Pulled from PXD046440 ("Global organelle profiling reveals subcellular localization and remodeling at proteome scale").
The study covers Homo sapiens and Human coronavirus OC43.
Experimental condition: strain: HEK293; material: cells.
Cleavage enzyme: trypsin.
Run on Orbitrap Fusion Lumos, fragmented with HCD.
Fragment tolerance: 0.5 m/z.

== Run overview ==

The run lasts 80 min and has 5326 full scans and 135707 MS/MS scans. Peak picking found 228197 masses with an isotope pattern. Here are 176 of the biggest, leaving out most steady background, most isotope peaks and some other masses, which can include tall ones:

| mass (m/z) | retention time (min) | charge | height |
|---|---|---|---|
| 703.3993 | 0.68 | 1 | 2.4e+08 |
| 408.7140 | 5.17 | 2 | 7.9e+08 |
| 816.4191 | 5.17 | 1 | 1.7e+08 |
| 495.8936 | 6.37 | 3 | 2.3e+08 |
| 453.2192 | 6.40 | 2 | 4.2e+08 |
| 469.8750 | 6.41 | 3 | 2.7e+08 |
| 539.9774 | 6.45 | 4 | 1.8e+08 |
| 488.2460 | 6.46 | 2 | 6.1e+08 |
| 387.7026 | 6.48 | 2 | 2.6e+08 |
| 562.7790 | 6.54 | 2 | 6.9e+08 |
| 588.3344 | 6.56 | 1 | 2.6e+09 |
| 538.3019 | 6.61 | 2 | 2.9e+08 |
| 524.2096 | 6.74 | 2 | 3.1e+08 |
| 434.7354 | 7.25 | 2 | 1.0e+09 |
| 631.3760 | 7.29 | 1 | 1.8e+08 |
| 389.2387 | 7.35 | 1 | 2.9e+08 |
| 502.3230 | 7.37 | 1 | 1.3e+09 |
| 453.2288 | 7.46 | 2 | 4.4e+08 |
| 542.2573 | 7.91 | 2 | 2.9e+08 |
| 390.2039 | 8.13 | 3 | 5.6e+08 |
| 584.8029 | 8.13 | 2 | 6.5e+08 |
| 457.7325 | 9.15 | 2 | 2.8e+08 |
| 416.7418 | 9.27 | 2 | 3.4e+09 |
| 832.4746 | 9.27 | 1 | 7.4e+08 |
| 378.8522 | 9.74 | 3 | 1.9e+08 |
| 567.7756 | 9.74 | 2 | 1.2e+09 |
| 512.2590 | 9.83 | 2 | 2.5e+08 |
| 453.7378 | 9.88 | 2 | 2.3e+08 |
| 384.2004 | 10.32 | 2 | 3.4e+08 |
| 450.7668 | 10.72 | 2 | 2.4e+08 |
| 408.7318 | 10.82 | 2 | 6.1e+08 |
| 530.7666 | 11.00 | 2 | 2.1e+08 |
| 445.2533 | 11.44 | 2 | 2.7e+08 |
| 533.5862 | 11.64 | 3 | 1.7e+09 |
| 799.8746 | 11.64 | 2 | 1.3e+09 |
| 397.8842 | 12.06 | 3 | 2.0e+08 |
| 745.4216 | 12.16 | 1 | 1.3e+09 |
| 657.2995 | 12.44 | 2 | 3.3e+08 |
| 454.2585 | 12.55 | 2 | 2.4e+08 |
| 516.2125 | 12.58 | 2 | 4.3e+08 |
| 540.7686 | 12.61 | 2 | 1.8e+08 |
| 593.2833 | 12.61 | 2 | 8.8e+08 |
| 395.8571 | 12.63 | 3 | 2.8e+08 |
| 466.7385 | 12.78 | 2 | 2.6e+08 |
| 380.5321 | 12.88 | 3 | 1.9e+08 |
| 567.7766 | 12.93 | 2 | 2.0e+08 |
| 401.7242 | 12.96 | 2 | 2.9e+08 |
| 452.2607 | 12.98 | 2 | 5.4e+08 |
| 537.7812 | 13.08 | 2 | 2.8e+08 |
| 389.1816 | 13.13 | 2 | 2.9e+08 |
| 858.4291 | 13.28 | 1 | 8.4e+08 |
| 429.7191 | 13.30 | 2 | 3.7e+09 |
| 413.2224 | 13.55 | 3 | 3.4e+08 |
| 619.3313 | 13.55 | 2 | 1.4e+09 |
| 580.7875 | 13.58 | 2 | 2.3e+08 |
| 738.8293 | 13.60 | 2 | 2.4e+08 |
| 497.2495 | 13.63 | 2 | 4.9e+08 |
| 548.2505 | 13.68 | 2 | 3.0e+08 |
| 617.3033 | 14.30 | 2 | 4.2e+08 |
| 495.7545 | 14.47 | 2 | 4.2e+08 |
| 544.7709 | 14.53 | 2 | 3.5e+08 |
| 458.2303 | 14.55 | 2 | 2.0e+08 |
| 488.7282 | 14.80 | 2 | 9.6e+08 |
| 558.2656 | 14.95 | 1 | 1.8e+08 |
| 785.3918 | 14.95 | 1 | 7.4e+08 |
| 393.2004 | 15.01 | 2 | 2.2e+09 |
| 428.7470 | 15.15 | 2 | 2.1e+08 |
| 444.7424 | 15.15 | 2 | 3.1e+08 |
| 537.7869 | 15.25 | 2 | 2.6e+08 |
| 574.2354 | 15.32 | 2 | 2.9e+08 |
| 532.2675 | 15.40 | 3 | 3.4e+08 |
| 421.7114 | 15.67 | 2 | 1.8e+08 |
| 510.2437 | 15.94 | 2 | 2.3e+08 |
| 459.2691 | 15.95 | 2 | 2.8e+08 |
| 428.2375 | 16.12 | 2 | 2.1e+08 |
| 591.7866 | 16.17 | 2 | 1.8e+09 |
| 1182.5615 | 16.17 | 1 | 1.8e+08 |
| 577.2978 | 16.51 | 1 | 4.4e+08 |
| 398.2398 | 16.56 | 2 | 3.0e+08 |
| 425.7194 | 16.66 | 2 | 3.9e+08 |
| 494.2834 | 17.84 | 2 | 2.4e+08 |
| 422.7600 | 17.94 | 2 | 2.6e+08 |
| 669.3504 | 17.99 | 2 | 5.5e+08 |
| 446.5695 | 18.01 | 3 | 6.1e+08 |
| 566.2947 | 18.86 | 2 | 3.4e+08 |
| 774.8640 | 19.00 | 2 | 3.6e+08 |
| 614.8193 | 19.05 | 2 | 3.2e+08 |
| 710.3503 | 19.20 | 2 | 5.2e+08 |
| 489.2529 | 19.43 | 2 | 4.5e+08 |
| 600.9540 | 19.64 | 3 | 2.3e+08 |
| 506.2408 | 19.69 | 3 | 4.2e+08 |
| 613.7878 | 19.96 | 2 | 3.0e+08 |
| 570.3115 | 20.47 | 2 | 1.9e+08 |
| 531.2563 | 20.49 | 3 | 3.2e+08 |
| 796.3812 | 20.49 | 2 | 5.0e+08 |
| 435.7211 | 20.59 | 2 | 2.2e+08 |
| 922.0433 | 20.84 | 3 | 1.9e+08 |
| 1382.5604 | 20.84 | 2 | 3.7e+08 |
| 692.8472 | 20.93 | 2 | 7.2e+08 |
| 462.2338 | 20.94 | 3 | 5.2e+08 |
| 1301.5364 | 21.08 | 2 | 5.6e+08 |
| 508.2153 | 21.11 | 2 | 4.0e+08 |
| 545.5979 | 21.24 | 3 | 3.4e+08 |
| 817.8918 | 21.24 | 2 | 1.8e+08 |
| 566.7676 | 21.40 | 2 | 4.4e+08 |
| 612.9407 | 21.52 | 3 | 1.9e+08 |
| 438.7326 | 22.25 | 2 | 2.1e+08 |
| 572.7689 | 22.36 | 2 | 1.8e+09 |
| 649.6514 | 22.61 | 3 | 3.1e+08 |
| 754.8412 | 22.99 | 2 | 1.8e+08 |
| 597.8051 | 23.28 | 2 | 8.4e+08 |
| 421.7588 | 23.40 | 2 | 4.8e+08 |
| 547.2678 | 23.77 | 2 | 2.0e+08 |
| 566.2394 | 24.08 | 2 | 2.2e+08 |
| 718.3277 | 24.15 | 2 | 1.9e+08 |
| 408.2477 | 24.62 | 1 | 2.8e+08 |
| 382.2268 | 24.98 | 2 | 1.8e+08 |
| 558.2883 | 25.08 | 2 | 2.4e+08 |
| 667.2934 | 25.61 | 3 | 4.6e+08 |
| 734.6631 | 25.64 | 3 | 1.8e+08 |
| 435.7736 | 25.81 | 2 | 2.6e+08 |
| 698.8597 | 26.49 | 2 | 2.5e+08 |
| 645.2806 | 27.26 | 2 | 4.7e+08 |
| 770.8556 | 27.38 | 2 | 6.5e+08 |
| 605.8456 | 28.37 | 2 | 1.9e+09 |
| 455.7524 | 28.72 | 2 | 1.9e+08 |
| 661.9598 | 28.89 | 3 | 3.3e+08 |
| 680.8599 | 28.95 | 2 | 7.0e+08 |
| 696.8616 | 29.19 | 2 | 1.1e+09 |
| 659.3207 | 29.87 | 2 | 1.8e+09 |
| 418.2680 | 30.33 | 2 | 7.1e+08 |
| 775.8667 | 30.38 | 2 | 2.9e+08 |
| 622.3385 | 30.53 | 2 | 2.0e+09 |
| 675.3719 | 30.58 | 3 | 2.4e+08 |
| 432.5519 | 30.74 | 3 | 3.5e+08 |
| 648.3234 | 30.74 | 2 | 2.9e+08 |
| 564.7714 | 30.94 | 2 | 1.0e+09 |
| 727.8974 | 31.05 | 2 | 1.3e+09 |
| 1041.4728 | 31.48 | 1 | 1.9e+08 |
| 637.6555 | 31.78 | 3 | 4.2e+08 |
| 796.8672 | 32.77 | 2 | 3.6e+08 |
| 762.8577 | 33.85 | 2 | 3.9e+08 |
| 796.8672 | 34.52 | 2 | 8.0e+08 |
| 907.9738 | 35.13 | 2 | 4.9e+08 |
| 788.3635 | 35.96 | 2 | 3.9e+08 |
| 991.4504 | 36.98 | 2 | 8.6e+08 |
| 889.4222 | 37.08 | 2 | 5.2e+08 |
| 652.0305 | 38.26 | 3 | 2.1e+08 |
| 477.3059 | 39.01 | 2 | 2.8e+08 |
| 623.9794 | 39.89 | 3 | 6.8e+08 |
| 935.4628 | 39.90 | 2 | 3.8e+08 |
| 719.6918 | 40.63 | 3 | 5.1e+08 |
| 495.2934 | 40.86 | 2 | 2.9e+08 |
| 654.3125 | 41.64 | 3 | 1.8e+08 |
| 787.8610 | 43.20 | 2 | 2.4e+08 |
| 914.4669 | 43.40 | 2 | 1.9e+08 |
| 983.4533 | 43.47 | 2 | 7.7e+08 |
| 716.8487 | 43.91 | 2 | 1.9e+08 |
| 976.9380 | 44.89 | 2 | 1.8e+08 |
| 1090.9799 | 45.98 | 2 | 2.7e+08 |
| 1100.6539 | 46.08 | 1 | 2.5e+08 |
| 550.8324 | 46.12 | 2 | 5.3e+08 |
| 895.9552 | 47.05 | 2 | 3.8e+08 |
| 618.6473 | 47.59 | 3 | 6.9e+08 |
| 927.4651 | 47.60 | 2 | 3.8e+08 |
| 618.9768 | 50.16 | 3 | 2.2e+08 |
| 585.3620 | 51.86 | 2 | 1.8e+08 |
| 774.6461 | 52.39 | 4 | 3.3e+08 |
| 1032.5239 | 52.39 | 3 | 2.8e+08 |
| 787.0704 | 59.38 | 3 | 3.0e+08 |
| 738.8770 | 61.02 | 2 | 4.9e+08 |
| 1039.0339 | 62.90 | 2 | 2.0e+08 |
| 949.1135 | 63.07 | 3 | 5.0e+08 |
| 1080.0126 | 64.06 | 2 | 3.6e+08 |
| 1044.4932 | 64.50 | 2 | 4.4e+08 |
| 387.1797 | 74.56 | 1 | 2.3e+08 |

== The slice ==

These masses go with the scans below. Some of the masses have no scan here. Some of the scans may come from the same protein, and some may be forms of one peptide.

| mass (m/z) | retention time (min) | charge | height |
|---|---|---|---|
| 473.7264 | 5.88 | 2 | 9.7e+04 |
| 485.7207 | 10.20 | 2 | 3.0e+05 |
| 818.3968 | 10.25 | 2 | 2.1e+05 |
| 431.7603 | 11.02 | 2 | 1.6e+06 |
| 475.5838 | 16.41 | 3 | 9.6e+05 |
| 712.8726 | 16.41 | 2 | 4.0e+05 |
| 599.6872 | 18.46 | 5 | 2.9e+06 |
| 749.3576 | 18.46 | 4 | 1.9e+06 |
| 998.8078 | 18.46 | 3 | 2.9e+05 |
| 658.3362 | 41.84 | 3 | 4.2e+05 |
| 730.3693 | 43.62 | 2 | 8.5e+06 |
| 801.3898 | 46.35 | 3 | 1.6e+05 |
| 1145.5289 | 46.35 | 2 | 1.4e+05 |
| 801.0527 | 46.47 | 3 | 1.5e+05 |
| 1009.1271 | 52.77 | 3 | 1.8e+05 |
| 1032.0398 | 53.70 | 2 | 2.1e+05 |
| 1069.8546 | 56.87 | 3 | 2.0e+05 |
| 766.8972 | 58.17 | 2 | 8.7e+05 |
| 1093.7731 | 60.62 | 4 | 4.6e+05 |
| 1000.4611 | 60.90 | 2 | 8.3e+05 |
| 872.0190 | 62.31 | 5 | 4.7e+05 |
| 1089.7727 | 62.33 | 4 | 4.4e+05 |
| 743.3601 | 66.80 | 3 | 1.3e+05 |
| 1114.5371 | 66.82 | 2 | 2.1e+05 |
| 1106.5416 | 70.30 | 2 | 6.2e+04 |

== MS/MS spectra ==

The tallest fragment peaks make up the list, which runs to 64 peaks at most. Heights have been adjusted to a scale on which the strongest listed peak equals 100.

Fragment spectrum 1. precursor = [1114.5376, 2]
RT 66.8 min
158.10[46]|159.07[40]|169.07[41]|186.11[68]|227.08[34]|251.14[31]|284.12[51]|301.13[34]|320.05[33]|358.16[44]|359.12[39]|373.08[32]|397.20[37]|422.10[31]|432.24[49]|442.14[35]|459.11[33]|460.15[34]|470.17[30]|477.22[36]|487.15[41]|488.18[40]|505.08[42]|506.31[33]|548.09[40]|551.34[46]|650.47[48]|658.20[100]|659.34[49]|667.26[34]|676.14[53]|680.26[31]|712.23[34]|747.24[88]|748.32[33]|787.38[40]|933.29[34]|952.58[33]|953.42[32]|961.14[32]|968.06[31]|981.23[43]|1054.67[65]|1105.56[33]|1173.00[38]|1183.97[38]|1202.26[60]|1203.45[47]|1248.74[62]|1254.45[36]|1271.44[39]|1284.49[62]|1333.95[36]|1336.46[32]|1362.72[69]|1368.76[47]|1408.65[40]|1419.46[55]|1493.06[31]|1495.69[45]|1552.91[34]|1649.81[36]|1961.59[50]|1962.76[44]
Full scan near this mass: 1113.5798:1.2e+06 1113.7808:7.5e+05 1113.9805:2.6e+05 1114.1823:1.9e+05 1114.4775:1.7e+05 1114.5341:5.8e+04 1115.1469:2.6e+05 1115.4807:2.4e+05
ID: (ac)-M(ox)DDQQALNSIMQDLAVLHK
How sure: 99%
From: Mitogen-activated protein kinase kinase kinase 2 (MAP3K2, Q9Y2U5)
Explained peaks:
  284.12 y2
  397.20 y3
  548.09 b4
  658.20 b5-H2O
  659.34 b5-H2O isotope
  676.14 b5
  747.24 b6
  748.32 b6 isotope
  1054.67 y9
  1105.56 precursor-H2O²⁺
  1368.76 y12
  1552.91 y14

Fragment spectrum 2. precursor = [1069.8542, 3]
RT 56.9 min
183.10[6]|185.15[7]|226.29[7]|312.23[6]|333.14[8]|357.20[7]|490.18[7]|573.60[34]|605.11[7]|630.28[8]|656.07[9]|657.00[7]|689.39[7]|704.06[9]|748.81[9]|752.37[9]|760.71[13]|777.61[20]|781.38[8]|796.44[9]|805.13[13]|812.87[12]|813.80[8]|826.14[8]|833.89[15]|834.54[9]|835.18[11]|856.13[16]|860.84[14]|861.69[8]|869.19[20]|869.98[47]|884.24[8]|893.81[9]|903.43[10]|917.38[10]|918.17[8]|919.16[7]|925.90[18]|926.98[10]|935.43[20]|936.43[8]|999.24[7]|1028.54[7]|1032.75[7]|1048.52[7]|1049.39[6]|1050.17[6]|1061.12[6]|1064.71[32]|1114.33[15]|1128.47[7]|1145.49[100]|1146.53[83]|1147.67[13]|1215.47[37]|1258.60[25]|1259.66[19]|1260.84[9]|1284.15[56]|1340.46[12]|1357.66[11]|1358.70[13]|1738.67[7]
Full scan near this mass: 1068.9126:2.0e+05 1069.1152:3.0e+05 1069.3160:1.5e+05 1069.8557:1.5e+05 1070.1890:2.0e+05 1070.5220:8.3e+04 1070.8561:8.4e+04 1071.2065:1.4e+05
ID: IAFGQSM(ox)DLHYTNNELVIPLTTQDDLDK
How sure: 90%
From: Mitogen-activated protein kinase kinase kinase 2 (MAP3K2, Q9Y2U5)
Explained peaks:
  185.15 b2
  357.20 y3-H2O
  490.18 y4
  573.60 y10²⁺
  605.11 y5
  630.28 y11²⁺
  781.38 y20³⁺
  805.13 b14²⁺
  860.84 b15-NH3²⁺ or b15-H2O²⁺
  869.19 b15²⁺ or y22³⁺
  925.90 b16²⁺
  935.43 y8
  936.43 y8 isotope
  1048.52 y9
  1145.49 y10
  1146.53 y10 isotope
  1258.60 y11
  1259.66 y11 isotope
  1357.66 y12

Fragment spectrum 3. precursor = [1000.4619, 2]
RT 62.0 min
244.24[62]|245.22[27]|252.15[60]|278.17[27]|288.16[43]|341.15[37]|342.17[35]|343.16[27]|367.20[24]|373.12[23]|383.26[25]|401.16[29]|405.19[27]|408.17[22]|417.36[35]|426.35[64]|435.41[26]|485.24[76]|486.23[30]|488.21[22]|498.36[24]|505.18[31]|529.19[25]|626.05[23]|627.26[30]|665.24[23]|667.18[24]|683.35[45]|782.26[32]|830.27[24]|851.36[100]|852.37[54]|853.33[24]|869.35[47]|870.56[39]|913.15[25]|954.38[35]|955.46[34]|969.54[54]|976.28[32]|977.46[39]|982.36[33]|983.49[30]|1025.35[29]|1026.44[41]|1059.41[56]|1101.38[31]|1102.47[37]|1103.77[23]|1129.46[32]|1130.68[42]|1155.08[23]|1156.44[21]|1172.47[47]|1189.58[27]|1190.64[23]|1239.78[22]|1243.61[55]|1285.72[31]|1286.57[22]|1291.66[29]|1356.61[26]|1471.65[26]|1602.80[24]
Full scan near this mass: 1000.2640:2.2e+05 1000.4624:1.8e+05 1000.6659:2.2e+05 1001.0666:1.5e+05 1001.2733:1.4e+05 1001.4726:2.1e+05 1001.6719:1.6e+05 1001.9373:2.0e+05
ID: none found

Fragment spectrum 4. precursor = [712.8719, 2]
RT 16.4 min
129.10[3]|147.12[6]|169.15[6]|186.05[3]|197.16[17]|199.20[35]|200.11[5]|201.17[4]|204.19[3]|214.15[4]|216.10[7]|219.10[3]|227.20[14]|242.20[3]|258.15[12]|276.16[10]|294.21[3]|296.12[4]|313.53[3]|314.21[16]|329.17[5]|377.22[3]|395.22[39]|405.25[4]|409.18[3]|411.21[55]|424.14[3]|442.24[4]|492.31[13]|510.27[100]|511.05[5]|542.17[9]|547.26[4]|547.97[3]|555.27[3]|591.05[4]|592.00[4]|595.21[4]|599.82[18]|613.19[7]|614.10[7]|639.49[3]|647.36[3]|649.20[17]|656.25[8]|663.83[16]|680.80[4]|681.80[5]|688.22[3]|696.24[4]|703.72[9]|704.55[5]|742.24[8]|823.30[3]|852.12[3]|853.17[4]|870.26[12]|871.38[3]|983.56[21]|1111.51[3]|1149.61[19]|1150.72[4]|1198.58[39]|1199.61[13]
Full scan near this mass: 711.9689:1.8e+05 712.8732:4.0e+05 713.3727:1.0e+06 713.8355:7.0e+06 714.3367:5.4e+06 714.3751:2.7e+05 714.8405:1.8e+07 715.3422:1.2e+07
ID: IISQLQEAHEEK
How sure: 99%
From: EF-hand calcium-binding domain-containing protein 4B (CRACR2A, Q9BSW2)
Explained peaks:
  129.10 y1-H2O
  147.12 y1
  199.20 a2
  227.20 b2
  258.15 y2-H2O
  276.16 y2
  296.12 b3-H2O
  314.21 b3
  405.25 y3
  424.14 b4-H2O
  442.24 b4
  492.31 y8²⁺
  542.17 y4
  555.27 b5
  595.21 y5-H2O
  599.82 y10²⁺
  613.19 y5
  703.72 precursor-H2O²⁺
  742.24 y6
  870.26 y7
  871.38 y7 isotope
  983.56 y8
  1111.51 y9
  1149.61 b10
  1150.72 b10 isotope
  1198.58 y10
  1199.61 y10 isotope

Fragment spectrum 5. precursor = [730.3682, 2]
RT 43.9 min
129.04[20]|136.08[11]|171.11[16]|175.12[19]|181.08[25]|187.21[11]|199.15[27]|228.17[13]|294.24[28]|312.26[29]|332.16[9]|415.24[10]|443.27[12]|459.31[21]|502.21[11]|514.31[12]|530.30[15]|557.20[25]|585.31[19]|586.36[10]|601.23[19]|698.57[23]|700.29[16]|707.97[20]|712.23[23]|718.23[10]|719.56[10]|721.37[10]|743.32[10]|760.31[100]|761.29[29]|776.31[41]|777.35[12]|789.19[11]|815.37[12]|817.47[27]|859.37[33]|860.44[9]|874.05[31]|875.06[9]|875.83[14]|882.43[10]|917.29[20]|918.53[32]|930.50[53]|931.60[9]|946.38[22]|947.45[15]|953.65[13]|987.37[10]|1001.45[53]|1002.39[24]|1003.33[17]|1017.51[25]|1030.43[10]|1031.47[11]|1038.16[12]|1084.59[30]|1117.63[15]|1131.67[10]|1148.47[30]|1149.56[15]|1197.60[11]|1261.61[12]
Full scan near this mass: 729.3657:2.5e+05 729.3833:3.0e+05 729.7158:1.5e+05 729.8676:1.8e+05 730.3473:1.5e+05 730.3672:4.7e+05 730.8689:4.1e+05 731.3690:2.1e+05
ID: PTLM(ox)AAVPEIMDR
How sure: 95%
From: Fatty acid CoA ligase Acsl3 (ACSL3, O95573) (or a close relative)
Explained peaks:
  171.11 a2
  175.12 y1
  181.08 b2-H2O
  199.15 b2
  294.24 b3-H2O
  312.26 b3
  459.31 b4
  502.21 a5
  530.30 b5
  601.23 b6
  700.29 b7
  721.37 precursor-H2O²⁺
  743.32 y6-NH3
  760.31 y6
  761.29 y6 isotope
  859.37 y7
  860.44 y7 isotope
  930.50 y8
  931.60 y8 isotope
  1001.45 y9
  1002.39 y9 isotope
  1148.47 y10
  1149.56 y10 isotope
  1261.61 y11

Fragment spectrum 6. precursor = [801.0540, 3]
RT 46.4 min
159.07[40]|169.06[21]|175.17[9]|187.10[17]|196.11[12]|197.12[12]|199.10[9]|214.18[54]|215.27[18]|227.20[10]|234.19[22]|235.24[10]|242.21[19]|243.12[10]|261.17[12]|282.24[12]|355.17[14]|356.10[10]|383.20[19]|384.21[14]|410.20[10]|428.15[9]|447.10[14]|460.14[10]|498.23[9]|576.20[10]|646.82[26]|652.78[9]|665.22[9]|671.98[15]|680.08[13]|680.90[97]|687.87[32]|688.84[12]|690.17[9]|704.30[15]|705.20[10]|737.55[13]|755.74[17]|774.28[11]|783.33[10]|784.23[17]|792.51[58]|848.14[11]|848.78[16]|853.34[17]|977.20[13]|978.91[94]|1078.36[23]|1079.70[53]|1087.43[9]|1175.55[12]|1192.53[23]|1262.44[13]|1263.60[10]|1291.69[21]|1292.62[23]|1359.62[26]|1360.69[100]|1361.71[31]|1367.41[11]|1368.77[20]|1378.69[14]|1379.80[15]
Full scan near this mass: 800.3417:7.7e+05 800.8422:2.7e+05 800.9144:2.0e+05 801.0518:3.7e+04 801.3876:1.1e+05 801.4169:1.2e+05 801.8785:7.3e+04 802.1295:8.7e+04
ID: SVTGTPYWMSPEVISGEGYGRK
How sure: 90%
From: Mitogen-activated protein kinase kinase kinase 2 (MAP3K2, Q9Y2U5) (or a close relative)
Explained peaks:
  159.07 imm(W)
  169.06 b2-H2O
  187.10 b2
  355.17 y6²⁺
  428.15 b5-H2O
  646.82 y12²⁺ or y17-H2O³⁺
  652.78 y17³⁺
  690.17 y13²⁺
  755.74 y14²⁺
  848.78 y15²⁺
  853.34 y8
  978.91 y17²⁺
  1291.69 y12
  1378.69 y13

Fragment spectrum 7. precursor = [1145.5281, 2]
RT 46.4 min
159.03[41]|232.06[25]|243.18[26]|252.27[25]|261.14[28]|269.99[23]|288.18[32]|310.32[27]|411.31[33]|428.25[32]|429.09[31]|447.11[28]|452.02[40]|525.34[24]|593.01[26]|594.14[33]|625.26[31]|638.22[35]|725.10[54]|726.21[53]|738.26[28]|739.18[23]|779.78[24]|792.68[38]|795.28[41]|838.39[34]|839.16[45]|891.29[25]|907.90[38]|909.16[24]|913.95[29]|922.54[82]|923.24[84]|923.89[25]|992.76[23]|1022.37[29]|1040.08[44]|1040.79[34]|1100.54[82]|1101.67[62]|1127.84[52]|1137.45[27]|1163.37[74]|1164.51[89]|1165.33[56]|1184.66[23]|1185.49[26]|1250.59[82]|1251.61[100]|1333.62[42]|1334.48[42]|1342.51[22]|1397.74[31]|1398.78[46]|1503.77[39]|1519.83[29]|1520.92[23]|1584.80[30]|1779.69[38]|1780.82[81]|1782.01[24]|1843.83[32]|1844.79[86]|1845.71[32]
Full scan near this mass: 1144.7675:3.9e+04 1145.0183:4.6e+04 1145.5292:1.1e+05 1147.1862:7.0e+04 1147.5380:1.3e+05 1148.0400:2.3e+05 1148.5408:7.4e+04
ID: SVTGTPYWM(ox)SPEVISGEGYGR selected as M+1
How sure: 99%
From: Mitogen-activated protein kinase kinase kinase 2 (MAP3K2, Q9Y2U5) (or a close relative)
Explained peaks:
  232.06 y2
  269.99 b3-H2O
  288.18 b3
  452.02 y4
  638.22 y6
  725.10 y7
  792.68 y14²⁺
  838.39 y8
  922.54 y16²⁺
  1163.37 y11
  1250.59 y12
  1334.48 b12-H2O
  1397.74 y13
  1843.83 y16

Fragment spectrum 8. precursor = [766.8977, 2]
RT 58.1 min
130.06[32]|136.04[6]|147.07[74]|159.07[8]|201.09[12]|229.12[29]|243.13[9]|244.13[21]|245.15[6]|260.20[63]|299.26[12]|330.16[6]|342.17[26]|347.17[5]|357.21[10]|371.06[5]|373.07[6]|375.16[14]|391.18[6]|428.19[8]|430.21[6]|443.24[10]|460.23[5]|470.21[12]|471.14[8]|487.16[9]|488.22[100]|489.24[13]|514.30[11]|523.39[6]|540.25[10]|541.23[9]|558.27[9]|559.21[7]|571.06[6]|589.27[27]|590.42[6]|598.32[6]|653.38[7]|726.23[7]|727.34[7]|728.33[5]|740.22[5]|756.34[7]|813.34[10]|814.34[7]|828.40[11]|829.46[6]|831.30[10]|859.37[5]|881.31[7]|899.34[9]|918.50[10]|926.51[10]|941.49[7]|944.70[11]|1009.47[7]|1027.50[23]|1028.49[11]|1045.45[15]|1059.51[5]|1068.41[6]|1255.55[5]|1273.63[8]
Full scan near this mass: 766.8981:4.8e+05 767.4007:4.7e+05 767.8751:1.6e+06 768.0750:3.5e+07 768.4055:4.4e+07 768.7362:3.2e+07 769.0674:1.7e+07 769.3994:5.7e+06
ID: SVGMIAGGTGITPMLQ
How sure: 90%
From: NADH-cytochrome b5 reductase 3 (CYB5R3, P00387)
Explained peaks:
  130.06 y1-NH3
  147.07 y1
  159.07 a2
  243.13 y2-NH3
  244.13 b3
  260.20 y2
  347.17 a4
  357.21 b4-H2O
  373.07 y3-H2O
  375.16 b4
  391.18 y3
  460.23 a5
  470.21 b5-H2O or y4-H2O
  488.22 y4 or b5
  589.27 y5
  590.42 y5 isotope
  598.32 b7-H2O
  756.34 b9-H2O
  813.34 b10-H2O
  831.30 b10
  899.34 y9-H2O
  926.51 b11-H2O
  1027.50 b12-H2O or y11-H2O
  1045.45 y11 or b12
  1255.55 b14-H2O
  1273.63 b14

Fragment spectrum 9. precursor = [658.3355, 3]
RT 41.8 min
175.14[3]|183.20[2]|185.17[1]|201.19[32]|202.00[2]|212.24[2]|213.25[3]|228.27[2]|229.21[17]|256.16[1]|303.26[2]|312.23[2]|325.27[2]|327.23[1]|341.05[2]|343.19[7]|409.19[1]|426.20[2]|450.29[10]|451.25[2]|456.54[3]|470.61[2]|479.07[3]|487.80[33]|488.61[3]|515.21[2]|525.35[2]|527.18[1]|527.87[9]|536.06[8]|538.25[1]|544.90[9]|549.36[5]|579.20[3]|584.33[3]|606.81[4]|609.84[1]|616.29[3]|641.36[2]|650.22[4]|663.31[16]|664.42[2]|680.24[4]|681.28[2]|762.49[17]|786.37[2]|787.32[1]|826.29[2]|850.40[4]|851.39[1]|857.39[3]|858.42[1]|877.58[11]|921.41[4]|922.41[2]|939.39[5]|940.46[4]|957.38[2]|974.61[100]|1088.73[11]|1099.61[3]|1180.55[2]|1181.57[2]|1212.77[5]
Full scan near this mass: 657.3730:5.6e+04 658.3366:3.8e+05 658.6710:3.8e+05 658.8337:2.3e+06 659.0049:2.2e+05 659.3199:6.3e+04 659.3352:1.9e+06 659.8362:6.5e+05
ID: GVMISHSNIIAGITGM(ox)AER
How sure: 90%
From: Fatty acid CoA ligase Acsl3 (ACSL3, O95573)
Explained peaks:
  175.14 y1
  201.19 b4²⁺
  579.20 y5
  663.31 y6-NH3
  664.42 y6-NH3 isotope
  680.24 y6
  681.28 y6 isotope
  826.29 b8
  850.40 y8
  851.39 y8 isotope
  921.41 y9
  939.39 b9
  940.46 b9 isotope
  1180.55 b12
  1181.57 b12 isotope

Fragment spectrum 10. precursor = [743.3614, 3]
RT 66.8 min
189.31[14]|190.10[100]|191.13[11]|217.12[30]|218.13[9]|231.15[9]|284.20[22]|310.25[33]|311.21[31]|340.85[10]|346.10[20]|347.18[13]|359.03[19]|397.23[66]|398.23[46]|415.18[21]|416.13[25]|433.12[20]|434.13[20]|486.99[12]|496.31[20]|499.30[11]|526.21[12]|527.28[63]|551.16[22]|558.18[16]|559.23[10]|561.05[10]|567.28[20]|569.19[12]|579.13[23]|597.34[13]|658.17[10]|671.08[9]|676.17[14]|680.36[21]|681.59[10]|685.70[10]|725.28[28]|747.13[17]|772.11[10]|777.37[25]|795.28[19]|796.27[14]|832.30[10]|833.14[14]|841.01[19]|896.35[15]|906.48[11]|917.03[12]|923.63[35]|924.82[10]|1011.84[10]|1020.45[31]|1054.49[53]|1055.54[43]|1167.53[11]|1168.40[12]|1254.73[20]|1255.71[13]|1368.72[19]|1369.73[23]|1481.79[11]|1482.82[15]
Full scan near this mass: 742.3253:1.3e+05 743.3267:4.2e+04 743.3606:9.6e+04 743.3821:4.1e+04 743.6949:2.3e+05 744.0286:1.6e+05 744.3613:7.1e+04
The same neutral mass as scan 1, at another charge and at about the same time. Shared peaks include scan 1's b5, b6, y2, y3, y9 and y12.
ID: (ac)-M(ox)DDQQALNSIMQDLAVLHK
How sure: 98%
From: Mitogen-activated protein kinase kinase kinase 2 (MAP3K2, Q9Y2U5)
Explained peaks:
  190.10 b1
  284.20 y2
  340.85 y6²⁺
  397.23 y3
  496.31 y4
  567.28 y5
  658.17 b5-H2O
  676.17 b5
  680.36 y6
  747.13 b6
  777.37 y7-H2O or y14²⁺
  795.28 y7
  841.01 y15²⁺
  906.48 y8-NH3
  923.63 y8
  924.82 y8 isotope
  1020.45 y18²⁺
  1054.49 y9
  1055.54 y9 isotope
  1167.53 y10
  1254.73 y11
  1255.71 y11 isotope
  1368.72 y12
  1481.79 y13

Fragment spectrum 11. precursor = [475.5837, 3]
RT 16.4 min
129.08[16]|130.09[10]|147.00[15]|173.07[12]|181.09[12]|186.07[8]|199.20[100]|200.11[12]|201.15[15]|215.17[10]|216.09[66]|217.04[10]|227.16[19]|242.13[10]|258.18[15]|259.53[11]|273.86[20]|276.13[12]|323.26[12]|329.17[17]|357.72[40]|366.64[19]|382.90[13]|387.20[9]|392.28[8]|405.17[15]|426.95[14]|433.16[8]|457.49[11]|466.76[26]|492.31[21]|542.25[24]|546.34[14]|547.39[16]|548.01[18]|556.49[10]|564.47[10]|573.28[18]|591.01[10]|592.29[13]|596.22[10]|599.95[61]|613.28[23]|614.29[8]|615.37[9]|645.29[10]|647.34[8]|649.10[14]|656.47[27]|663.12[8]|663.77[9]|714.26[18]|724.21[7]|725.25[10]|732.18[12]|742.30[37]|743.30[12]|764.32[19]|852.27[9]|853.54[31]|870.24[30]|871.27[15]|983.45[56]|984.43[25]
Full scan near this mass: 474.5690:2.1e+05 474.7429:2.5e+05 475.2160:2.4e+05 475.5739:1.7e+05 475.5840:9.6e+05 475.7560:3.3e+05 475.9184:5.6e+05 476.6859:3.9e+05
The same neutral mass as scan 4, in a different charge state and at about the same time. Shared peaks include that scan's y3, y4, y5, y6, y7, y8, y8²⁺ and y10²⁺.
ID: IISQLQEAHEEK
How sure: 99%
From: EF-hand calcium-binding domain-containing protein 4B (CRACR2A, Q9BSW2)
Explained peaks:
  129.08 y1-H2O
  147.00 y1
  199.20 a2
  227.16 b2
  276.13 y2
  387.20 y3-H2O
  405.17 y3
  433.16 b8-H2O²⁺
  492.31 y8²⁺
  542.25 y4
  556.49 y9²⁺
  596.22 y5-NH3
  599.95 y10²⁺
  613.28 y5
  614.29 y5 isotope
  656.47 y11²⁺
  724.21 y6-H2O
  725.25 y6-NH3
  742.30 y6
  743.30 y6 isotope
  870.24 y7
  871.27 y7 isotope
  983.45 y8
  984.43 y8 isotope

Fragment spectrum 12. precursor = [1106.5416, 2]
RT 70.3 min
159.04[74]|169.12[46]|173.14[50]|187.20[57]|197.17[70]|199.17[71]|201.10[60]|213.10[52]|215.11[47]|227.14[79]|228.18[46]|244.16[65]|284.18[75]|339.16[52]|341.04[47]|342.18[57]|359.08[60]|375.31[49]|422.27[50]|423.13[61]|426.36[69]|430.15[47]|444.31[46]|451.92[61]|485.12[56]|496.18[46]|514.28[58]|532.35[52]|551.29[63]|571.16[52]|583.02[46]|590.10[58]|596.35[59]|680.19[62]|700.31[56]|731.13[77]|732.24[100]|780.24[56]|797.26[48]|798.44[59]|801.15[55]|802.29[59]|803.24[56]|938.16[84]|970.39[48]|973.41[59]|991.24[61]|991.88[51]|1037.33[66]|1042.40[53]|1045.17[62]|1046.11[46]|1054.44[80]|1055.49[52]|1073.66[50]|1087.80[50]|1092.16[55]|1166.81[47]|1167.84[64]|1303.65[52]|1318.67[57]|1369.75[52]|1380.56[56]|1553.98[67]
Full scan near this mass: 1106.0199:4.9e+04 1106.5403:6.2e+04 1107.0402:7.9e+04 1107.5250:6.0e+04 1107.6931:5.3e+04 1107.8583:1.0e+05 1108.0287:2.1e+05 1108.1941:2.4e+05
Relative to scan 1, the neutral mass is about 15.99 Da lighter. The peaks in common include that scan's y2 and y9. Moved by the same mass: that scan's b6 to 731.13.
ID: (ac)-MDDQQALNSIMQDLAVLHK
How sure: 90%
From: Mitogen-activated protein kinase kinase kinase 2 (MAP3K2, Q9Y2U5)
Explained peaks:
  284.18 y2
  496.18 y4
  680.19 y6
  731.13 b6
  1045.17 b9
  1046.11 b9 isotope
  1054.44 y9
  1055.49 y9 isotope

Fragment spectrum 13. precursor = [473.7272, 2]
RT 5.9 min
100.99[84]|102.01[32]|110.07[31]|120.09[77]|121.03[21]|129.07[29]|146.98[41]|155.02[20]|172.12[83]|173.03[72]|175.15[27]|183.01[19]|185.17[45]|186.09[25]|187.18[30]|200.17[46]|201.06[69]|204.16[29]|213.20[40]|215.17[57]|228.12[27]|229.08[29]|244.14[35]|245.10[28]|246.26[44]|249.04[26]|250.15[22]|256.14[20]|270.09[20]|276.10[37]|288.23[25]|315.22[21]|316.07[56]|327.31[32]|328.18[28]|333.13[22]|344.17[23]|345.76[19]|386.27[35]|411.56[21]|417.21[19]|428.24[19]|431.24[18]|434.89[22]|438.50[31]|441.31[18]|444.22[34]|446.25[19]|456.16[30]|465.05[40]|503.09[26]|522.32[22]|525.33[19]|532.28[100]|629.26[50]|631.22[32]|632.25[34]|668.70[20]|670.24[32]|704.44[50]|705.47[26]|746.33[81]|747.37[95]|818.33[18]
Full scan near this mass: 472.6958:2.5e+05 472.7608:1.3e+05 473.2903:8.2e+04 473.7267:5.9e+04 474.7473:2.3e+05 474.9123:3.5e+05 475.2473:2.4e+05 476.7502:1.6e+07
ID: (cam)-AADEVAEGK
How sure: 65%
From: Fumarate hydratase, mitochondrial (FH, P07954), if the peptide is right
Explained peaks:
  100.99 a1
  129.07 b1
  146.98 y1
  172.12 a2
  200.17 b2
  204.16 y2
  315.22 b3
  333.13 y3
  444.22 b4
  465.05 precursor-H2O²⁺
  503.09 y5
  525.33 b5-H2O
  632.25 y6
  747.37 y7
  818.33 y8

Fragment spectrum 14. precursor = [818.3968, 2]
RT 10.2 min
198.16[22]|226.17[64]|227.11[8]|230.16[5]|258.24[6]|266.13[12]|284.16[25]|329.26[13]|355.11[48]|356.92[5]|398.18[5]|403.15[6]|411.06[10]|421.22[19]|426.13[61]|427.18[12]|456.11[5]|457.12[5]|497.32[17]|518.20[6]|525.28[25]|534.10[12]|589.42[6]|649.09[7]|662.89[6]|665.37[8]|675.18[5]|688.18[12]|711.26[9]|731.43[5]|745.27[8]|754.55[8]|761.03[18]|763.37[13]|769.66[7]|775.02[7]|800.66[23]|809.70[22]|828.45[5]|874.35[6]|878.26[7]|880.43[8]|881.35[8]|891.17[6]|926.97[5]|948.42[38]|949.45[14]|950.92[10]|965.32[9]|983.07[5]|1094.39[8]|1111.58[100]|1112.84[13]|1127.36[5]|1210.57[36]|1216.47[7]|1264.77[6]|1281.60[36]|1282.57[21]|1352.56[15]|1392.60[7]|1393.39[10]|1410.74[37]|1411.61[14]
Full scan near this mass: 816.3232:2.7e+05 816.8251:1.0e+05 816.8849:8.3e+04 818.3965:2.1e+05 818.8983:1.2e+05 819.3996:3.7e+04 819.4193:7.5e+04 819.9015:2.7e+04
ID: PQEAVYGQNDIHHK
How sure: 99%
From: Ras GTPase-activating protein-binding protein 2 (G3BP2, Q9UN86)
Explained peaks:
  198.16 a2
  226.17 b2
  266.13 y2-H2O
  284.16 y2
  355.11 b3
  398.18 a4
  403.15 y3-H2O
  421.22 y3
  426.13 b4
  427.18 b4 isotope
  497.32 a5
  525.28 b5
  688.18 b6
  761.03 y13-H2O²⁺
  763.37 y6
  809.70 precursor-H2O²⁺
  874.35 y7-NH3
  948.42 y8
  949.45 y8 isotope
  1094.39 y9-NH3
  1111.58 y9
  1210.57 y10
  1281.60 y11
  1282.57 y11 isotope
  1352.56 b12
  1392.60 y12-H2O
  1410.74 y12
  1411.61 y12 isotope

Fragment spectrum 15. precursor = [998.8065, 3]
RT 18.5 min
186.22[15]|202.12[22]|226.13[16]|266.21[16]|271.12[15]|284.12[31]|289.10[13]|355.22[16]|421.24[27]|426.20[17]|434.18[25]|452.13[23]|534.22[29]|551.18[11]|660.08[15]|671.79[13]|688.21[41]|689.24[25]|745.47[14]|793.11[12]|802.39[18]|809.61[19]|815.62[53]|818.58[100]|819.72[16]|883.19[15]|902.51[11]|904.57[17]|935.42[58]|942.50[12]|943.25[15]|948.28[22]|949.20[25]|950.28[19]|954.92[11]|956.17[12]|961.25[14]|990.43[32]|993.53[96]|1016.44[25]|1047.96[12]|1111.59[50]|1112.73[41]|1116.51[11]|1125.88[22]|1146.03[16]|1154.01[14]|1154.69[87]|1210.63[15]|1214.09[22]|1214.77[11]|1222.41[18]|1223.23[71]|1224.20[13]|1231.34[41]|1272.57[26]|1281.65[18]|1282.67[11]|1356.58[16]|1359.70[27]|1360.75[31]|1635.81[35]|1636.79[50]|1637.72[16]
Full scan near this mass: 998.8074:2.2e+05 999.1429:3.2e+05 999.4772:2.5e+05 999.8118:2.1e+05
Against scan 14, the neutral mass is about 1358.62 Da heavier. The peaks in common include scan 14's y2, y3, y8, y9, y10 and y11.
ID: NSSYVHGGVDASGKPQEAVYGQNDIHHK
How sure: 99%
From: Ras GTPase-activating protein-binding protein 2 (G3BP2, Q9UN86)
Explained peaks:
  202.12 b2
  266.21 y2-H2O
  271.12 b3-H2O
  284.12 y2
  289.10 b3
  421.24 y3
  434.18 b4-H2O
  452.13 b4
  534.22 y4
  551.18 b5
  688.21 b6
  745.47 b7 or y6-H2O
  793.11 b16²⁺
  802.39 b8
  815.62 y23³⁺
  818.58 y14²⁺
  904.57 b26³⁺
  942.50 b19²⁺
  948.28 y8
  954.92 y17²⁺ or y27-H2O³⁺
  990.43 y18²⁺
  1016.44 b10
  1047.96 y19²⁺
  1111.59 y9
  1112.73 y9 isotope
  1116.51 b22²⁺ or y21-H2O²⁺
  1125.88 y21²⁺
  1154.01 y22²⁺
  1210.63 y10
  1231.34 b24²⁺ or b13
  1272.57 y24²⁺
  1281.65 y11
  1282.67 y11 isotope
  1356.58 b26²⁺
  1359.70 b14
  1635.81 y14

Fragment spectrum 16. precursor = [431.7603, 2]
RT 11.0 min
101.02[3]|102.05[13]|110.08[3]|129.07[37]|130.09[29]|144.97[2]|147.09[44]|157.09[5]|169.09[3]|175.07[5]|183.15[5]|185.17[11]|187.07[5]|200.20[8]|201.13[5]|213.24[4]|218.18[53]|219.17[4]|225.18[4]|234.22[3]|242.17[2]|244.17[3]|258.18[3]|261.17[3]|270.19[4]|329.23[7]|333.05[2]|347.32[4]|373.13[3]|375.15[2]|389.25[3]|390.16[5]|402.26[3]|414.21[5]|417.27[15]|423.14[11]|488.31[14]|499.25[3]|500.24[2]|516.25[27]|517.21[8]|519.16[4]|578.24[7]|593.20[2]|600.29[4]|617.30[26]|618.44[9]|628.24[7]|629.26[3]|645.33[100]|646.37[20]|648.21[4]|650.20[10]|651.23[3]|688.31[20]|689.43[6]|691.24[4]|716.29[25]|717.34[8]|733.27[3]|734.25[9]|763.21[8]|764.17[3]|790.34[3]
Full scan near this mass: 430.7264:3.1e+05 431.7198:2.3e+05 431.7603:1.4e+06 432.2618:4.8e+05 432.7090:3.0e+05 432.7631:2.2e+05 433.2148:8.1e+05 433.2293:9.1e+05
ID: RIFVEAK
How sure: 99%
From: Mitogen-activated protein kinase kinase kinase 2 (MAP3K2, Q9Y2U5)
Explained peaks:
  129.07 a1 or y1-H2O
  147.09 y1
  200.20 y2-H2O
  218.18 y2
  242.17 a2
  270.19 b2
  329.23 y3-H2O
  389.25 a3
  417.27 b3
  488.31 a4
  499.25 b4-NH3
  516.25 b4
  517.21 b4 isotope
  593.20 y5
  617.30 a5
  628.24 b5-NH3
  629.26 b5-NH3 isotope
  645.33 b5
  646.37 b5 isotope
  688.31 y6-H2O or a6
  716.29 b6
  717.34 b6 isotope

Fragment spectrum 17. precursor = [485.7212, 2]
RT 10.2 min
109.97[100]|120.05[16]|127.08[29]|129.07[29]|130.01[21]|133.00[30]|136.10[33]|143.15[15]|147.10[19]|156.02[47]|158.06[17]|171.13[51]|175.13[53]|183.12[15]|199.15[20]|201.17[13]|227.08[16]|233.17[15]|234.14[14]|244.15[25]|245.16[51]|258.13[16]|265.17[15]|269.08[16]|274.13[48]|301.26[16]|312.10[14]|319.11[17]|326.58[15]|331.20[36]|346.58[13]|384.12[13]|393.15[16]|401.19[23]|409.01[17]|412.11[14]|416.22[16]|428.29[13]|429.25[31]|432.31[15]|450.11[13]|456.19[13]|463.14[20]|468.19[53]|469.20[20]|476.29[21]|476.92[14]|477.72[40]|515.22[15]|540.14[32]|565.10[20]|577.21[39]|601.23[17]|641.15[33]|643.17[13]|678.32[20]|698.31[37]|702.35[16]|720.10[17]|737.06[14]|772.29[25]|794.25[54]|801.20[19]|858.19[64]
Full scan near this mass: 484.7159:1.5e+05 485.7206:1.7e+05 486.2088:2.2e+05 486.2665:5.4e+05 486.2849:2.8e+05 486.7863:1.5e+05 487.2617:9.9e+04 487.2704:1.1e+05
ID: HMFVHYH
How sure: 95%
From: Mitogen-activated protein kinase kinase kinase 2 (MAP3K2, Q9Y2U5)
Explained peaks:
  120.05 imm(F)
  136.10 imm(Y)
  156.02 y1
  269.08 b2
  319.11 y2
  416.22 b3
  456.19 y3
  476.92 precursor-H2O²⁺
  515.22 b4
  702.35 y5

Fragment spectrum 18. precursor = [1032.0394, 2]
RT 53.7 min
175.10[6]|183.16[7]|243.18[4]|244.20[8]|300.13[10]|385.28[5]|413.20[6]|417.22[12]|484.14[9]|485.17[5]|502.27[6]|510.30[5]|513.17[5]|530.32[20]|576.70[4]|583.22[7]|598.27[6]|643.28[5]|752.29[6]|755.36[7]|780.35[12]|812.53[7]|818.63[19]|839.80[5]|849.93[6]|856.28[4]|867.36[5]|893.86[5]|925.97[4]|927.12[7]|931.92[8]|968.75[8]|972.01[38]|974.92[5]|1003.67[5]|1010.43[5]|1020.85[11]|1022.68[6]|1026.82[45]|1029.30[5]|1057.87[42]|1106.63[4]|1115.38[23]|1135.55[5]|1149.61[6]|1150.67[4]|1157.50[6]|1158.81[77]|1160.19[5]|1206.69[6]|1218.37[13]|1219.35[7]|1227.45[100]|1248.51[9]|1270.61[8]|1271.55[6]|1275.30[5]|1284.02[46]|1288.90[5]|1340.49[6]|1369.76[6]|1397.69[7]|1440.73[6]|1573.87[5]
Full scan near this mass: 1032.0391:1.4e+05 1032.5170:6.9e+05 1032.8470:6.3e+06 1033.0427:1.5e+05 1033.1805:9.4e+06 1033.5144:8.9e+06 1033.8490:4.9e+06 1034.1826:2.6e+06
ID: PLPSDIAVIM(ox)YTSGSTGLPK
How sure: 70%
From: Fatty acid CoA ligase Acsl3 (ACSL3, O95573), if the peptide is right
Explained peaks:
  183.16 a2
  244.20 y2
  510.30 b5
  927.12 y18²⁺
  1010.43 y10
  1157.50 y11
  1270.61 y12
  1271.55 y12 isotope
  1369.76 y13
  1440.73 y14

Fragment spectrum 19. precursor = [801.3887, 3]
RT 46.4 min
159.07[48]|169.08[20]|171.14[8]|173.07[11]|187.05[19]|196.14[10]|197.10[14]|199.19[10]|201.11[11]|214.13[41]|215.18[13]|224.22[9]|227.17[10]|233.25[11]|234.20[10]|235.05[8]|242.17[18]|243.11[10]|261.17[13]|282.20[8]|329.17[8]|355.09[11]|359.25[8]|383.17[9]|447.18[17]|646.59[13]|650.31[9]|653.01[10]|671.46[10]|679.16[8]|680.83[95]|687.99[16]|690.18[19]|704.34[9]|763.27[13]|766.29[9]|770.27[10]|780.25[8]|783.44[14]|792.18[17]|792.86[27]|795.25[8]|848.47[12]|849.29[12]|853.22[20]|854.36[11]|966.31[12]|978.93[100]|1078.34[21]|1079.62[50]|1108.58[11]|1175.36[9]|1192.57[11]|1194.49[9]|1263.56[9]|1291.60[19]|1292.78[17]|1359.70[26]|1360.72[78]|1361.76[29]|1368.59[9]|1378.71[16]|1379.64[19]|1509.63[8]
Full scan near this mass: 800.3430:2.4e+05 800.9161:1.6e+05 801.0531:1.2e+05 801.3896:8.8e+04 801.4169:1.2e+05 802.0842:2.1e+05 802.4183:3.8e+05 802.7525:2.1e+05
ID: SVTGTPYWMSPEVISGEGYGRK selected as M+1
How sure: 99%
From: Mitogen-activated protein kinase kinase kinase 2 (MAP3K2, Q9Y2U5) (or a close relative)
Explained peaks:
  159.07 imm(W)
  169.08 b2-H2O
  187.05 b2
  355.09 y6²⁺
  646.59 y12²⁺
  690.18 y13²⁺
  766.29 y7
  795.25 precursor-H2O³⁺
  848.47 y15²⁺
  853.22 y8
  854.36 y8 isotope
  966.31 y9
  978.93 y17²⁺
  1194.49 y11
  1291.60 y12
  1292.78 y12 isotope
  1378.71 y13
  1509.63 y14

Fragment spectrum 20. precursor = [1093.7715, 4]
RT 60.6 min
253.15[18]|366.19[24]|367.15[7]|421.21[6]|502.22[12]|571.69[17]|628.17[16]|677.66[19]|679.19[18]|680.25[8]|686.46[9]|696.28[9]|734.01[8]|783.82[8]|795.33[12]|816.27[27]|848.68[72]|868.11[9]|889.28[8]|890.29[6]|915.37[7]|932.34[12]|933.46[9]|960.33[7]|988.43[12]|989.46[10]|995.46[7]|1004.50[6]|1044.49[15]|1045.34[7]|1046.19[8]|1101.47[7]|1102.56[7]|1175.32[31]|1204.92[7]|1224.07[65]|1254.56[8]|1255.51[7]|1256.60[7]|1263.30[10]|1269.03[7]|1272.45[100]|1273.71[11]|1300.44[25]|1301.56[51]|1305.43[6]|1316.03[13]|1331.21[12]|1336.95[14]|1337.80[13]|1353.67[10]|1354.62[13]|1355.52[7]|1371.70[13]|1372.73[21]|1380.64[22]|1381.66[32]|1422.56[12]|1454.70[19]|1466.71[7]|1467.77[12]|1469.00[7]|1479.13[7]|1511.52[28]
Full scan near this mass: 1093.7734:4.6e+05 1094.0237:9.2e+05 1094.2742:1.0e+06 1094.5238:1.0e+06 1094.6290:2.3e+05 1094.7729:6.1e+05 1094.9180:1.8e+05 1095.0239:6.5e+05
ID: DHLPPPEEEPLVLM(ox)C(cam)GPPPMIQYAC(cam)LPNLDHVGHPTER
How sure: 60%
Could also be: DHLPPPEEEPLVLMC(cam)GPPPM(ox)IQYAC(cam)LPNLDHVGHPTER [30%]
The site of the modification is ambiguous.
From: NADH-cytochrome b5 reductase 3 (CYB5R3, P00387)
Explained peaks, taking the likeliest candidate:
  253.15 b2
  366.19 b3
  367.15 b3 isotope
  502.22 y4
  628.17 b11²⁺
  686.46 y12²⁺
  696.28 y6
  795.33 y7
  1044.49 b9
  1045.34 b9 isotope
  1254.56 b11
  1255.51 b11 isotope
  1256.60 y11-H2O
  1300.44 y23²⁺
  1353.67 b12
  1354.62 y12-NH3
  1355.52 y12-NH3 isotope
  1371.70 y12
  1380.64 y24²⁺
  1467.77 y13-NH3

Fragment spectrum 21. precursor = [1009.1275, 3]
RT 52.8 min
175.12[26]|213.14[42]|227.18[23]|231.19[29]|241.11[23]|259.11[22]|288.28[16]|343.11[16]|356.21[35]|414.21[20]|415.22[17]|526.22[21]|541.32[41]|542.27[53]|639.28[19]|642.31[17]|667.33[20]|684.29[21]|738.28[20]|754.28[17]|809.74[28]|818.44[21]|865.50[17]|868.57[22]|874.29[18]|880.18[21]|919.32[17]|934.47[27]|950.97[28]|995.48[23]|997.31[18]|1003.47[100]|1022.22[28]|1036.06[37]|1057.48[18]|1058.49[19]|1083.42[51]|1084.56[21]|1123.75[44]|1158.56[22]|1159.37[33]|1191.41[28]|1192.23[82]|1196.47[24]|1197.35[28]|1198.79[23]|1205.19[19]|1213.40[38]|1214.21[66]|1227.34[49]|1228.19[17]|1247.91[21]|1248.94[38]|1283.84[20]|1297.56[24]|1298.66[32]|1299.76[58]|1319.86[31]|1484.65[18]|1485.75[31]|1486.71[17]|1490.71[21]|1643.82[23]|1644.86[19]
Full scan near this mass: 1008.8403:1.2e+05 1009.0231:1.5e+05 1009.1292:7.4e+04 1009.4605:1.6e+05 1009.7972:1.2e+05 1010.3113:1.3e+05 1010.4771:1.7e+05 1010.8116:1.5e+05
ID: EEEPDPEEWQLSGDSTLNTNDLTHLR
How sure: 99%
From: Transcription factor Sp3 (SP3, Q02447)
Explained peaks:
  175.12 y1
  213.14 y3²⁺
  231.19 a2
  241.11 b2-H2O
  259.11 b2
  288.28 y2
  526.22 y4
  542.27 y9²⁺
  639.28 y5
  754.28 y6
  809.74 y21³⁺
  868.57 y7
  880.18 y23³⁺
  1003.47 precursor-H2O³⁺
  1036.06 y18²⁺
  1083.42 y9
  1084.56 y9 isotope
  1196.47 y10
  1213.40 y21²⁺
  1297.56 y11
  1319.86 y23²⁺
  1643.82 y15
  1644.86 y15 isotope

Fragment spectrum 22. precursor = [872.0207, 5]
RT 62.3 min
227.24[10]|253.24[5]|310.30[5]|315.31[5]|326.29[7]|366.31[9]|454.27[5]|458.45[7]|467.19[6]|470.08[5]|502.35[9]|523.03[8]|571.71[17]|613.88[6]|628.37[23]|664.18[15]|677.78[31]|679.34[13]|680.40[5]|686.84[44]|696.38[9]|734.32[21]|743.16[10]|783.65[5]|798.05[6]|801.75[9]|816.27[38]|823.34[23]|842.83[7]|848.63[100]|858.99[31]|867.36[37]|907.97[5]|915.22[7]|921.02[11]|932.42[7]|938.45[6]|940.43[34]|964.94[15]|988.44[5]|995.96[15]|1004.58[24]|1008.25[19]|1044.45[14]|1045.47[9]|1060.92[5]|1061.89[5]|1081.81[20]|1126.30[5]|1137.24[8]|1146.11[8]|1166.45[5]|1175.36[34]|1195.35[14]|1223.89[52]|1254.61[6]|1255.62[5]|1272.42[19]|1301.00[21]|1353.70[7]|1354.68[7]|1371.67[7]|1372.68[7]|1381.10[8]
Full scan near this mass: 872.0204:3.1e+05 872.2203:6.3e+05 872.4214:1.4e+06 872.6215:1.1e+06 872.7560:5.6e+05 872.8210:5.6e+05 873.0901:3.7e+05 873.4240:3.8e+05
ID: DHLPPPEEEPLVLMC(cam)GPPPMIQYAC(cam)LPNLDHVGHPTER
How sure: 99%
From: NADH-cytochrome b5 reductase 3 (CYB5R3, P00387)
Explained peaks:
  253.24 b2
  366.31 b3
  458.45 b8²⁺
  502.35 y4
  523.03 b9²⁺
  677.78 b12²⁺
  679.34 y6-NH3
  680.40 y6-NH3 isotope
  696.38 y6
  743.16 y13²⁺
  783.65 y20³⁺
  823.34 y14²⁺
  867.36 y23³⁺
  907.97 b16²⁺
  932.42 y8
  940.43 y16²⁺
  1044.45 b9
  1045.47 b9 isotope
  1126.30 y19²⁺
  1254.61 b11
  1255.62 b11 isotope
  1371.67 y12
  1372.68 y12 isotope

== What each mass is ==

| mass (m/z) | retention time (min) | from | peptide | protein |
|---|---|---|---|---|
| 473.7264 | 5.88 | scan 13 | (cam)-AADEVAEGK (uncertain) | FH, if the peptide is right |
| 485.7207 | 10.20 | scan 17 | HMFVHYH | MAP3K2 |
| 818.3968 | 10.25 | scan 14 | PQEAVYGQNDIHHK | G3BP2 |
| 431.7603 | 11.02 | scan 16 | RIFVEAK | MAP3K2 |
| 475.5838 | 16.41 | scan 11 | IISQLQEAHEEK | CRACR2A |
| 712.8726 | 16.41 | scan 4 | IISQLQEAHEEK | CRACR2A |
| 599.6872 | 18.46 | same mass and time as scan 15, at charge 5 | NSSYVHGGVDASGKPQEAVYGQNDIHHK | G3BP2 |
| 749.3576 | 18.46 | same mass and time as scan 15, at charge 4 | NSSYVHGGVDASGKPQEAVYGQNDIHHK | G3BP2 |
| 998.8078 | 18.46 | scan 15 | NSSYVHGGVDASGKPQEAVYGQNDIHHK | G3BP2 |
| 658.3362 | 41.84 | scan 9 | GVMISHSNIIAGITGM(ox)AER | ACSL3 |
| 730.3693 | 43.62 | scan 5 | PTLM(ox)AAVPEIMDR | ACSL3 (or a close relative) |
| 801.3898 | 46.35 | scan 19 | SVTGTPYWMSPEVISGEGYGRK selected as M+1 | MAP3K2 (or a close relative) |
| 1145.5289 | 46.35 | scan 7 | SVTGTPYWM(ox)SPEVISGEGYGR selected as M+1 | MAP3K2 (or a close relative) |
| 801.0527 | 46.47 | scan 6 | SVTGTPYWMSPEVISGEGYGRK | MAP3K2 (or a close relative) |
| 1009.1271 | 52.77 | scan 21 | EEEPDPEEWQLSGDSTLNTNDLTHLR | SP3 |
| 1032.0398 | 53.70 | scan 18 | PLPSDIAVIM(ox)YTSGSTGLPK (uncertain) | ACSL3, if the peptide is right |
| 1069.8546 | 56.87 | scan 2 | IAFGQSM(ox)DLHYTNNELVIPLTTQDDLDK | MAP3K2 |
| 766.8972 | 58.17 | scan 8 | SVGMIAGGTGITPMLQ | CYB5R3 |
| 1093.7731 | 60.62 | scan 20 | DHLPPPEEEPLVLM(ox)C(cam)GPPPMIQYAC(cam)LPNLDHVGHPTER (site uncertain) | CYB5R3 |
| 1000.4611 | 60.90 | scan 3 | unlabelled | - |
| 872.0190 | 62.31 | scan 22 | DHLPPPEEEPLVLMC(cam)GPPPMIQYAC(cam)LPNLDHVGHPTER | CYB5R3 |
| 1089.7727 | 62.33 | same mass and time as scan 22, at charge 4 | DHLPPPEEEPLVLMC(cam)GPPPMIQYAC(cam)LPNLDHVGHPTER | CYB5R3 |
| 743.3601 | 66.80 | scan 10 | (ac)-M(ox)DDQQALNSIMQDLAVLHK | MAP3K2 |
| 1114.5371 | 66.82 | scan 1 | (ac)-M(ox)DDQQALNSIMQDLAVLHK | MAP3K2 |
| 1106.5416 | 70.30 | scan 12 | (ac)-MDDQQALNSIMQDLAVLHK | MAP3K2 |

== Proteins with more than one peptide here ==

- Scans 1, 2, 6, 7, 10, 12, 16, 17 and 19: 6 peptides of Mitogen-activated protein kinase kinase kinase 2 (MAP3K2, Q9Y2U5). These scans cover residues 1-19, 74-101, 520-541, 596-602 and 613-619 of its 619 residues. 2 of the peptides could also come from a close relative.
- Scans 5 and 9: 2 peptides of Fatty acid CoA ligase Acsl3 (ACSL3, O95573). These scans cover residues 296-314 and 377-389 of its 720 residues. 1 of the peptides could also come from a close relative. Scan 18 may belong here too.
- Scans 8, 20 and 22: 2 peptides of NADH-cytochrome b5 reductase 3 (CYB5R3, P00387). These scans cover residues 174-189 and 260-297 of its 301 residues.
- Scans 14 and 15: 2 peptides of Ras GTPase-activating protein-binding protein 2 (G3BP2, Q9UN86). These scans cover residues 37-64 of its 482 residues.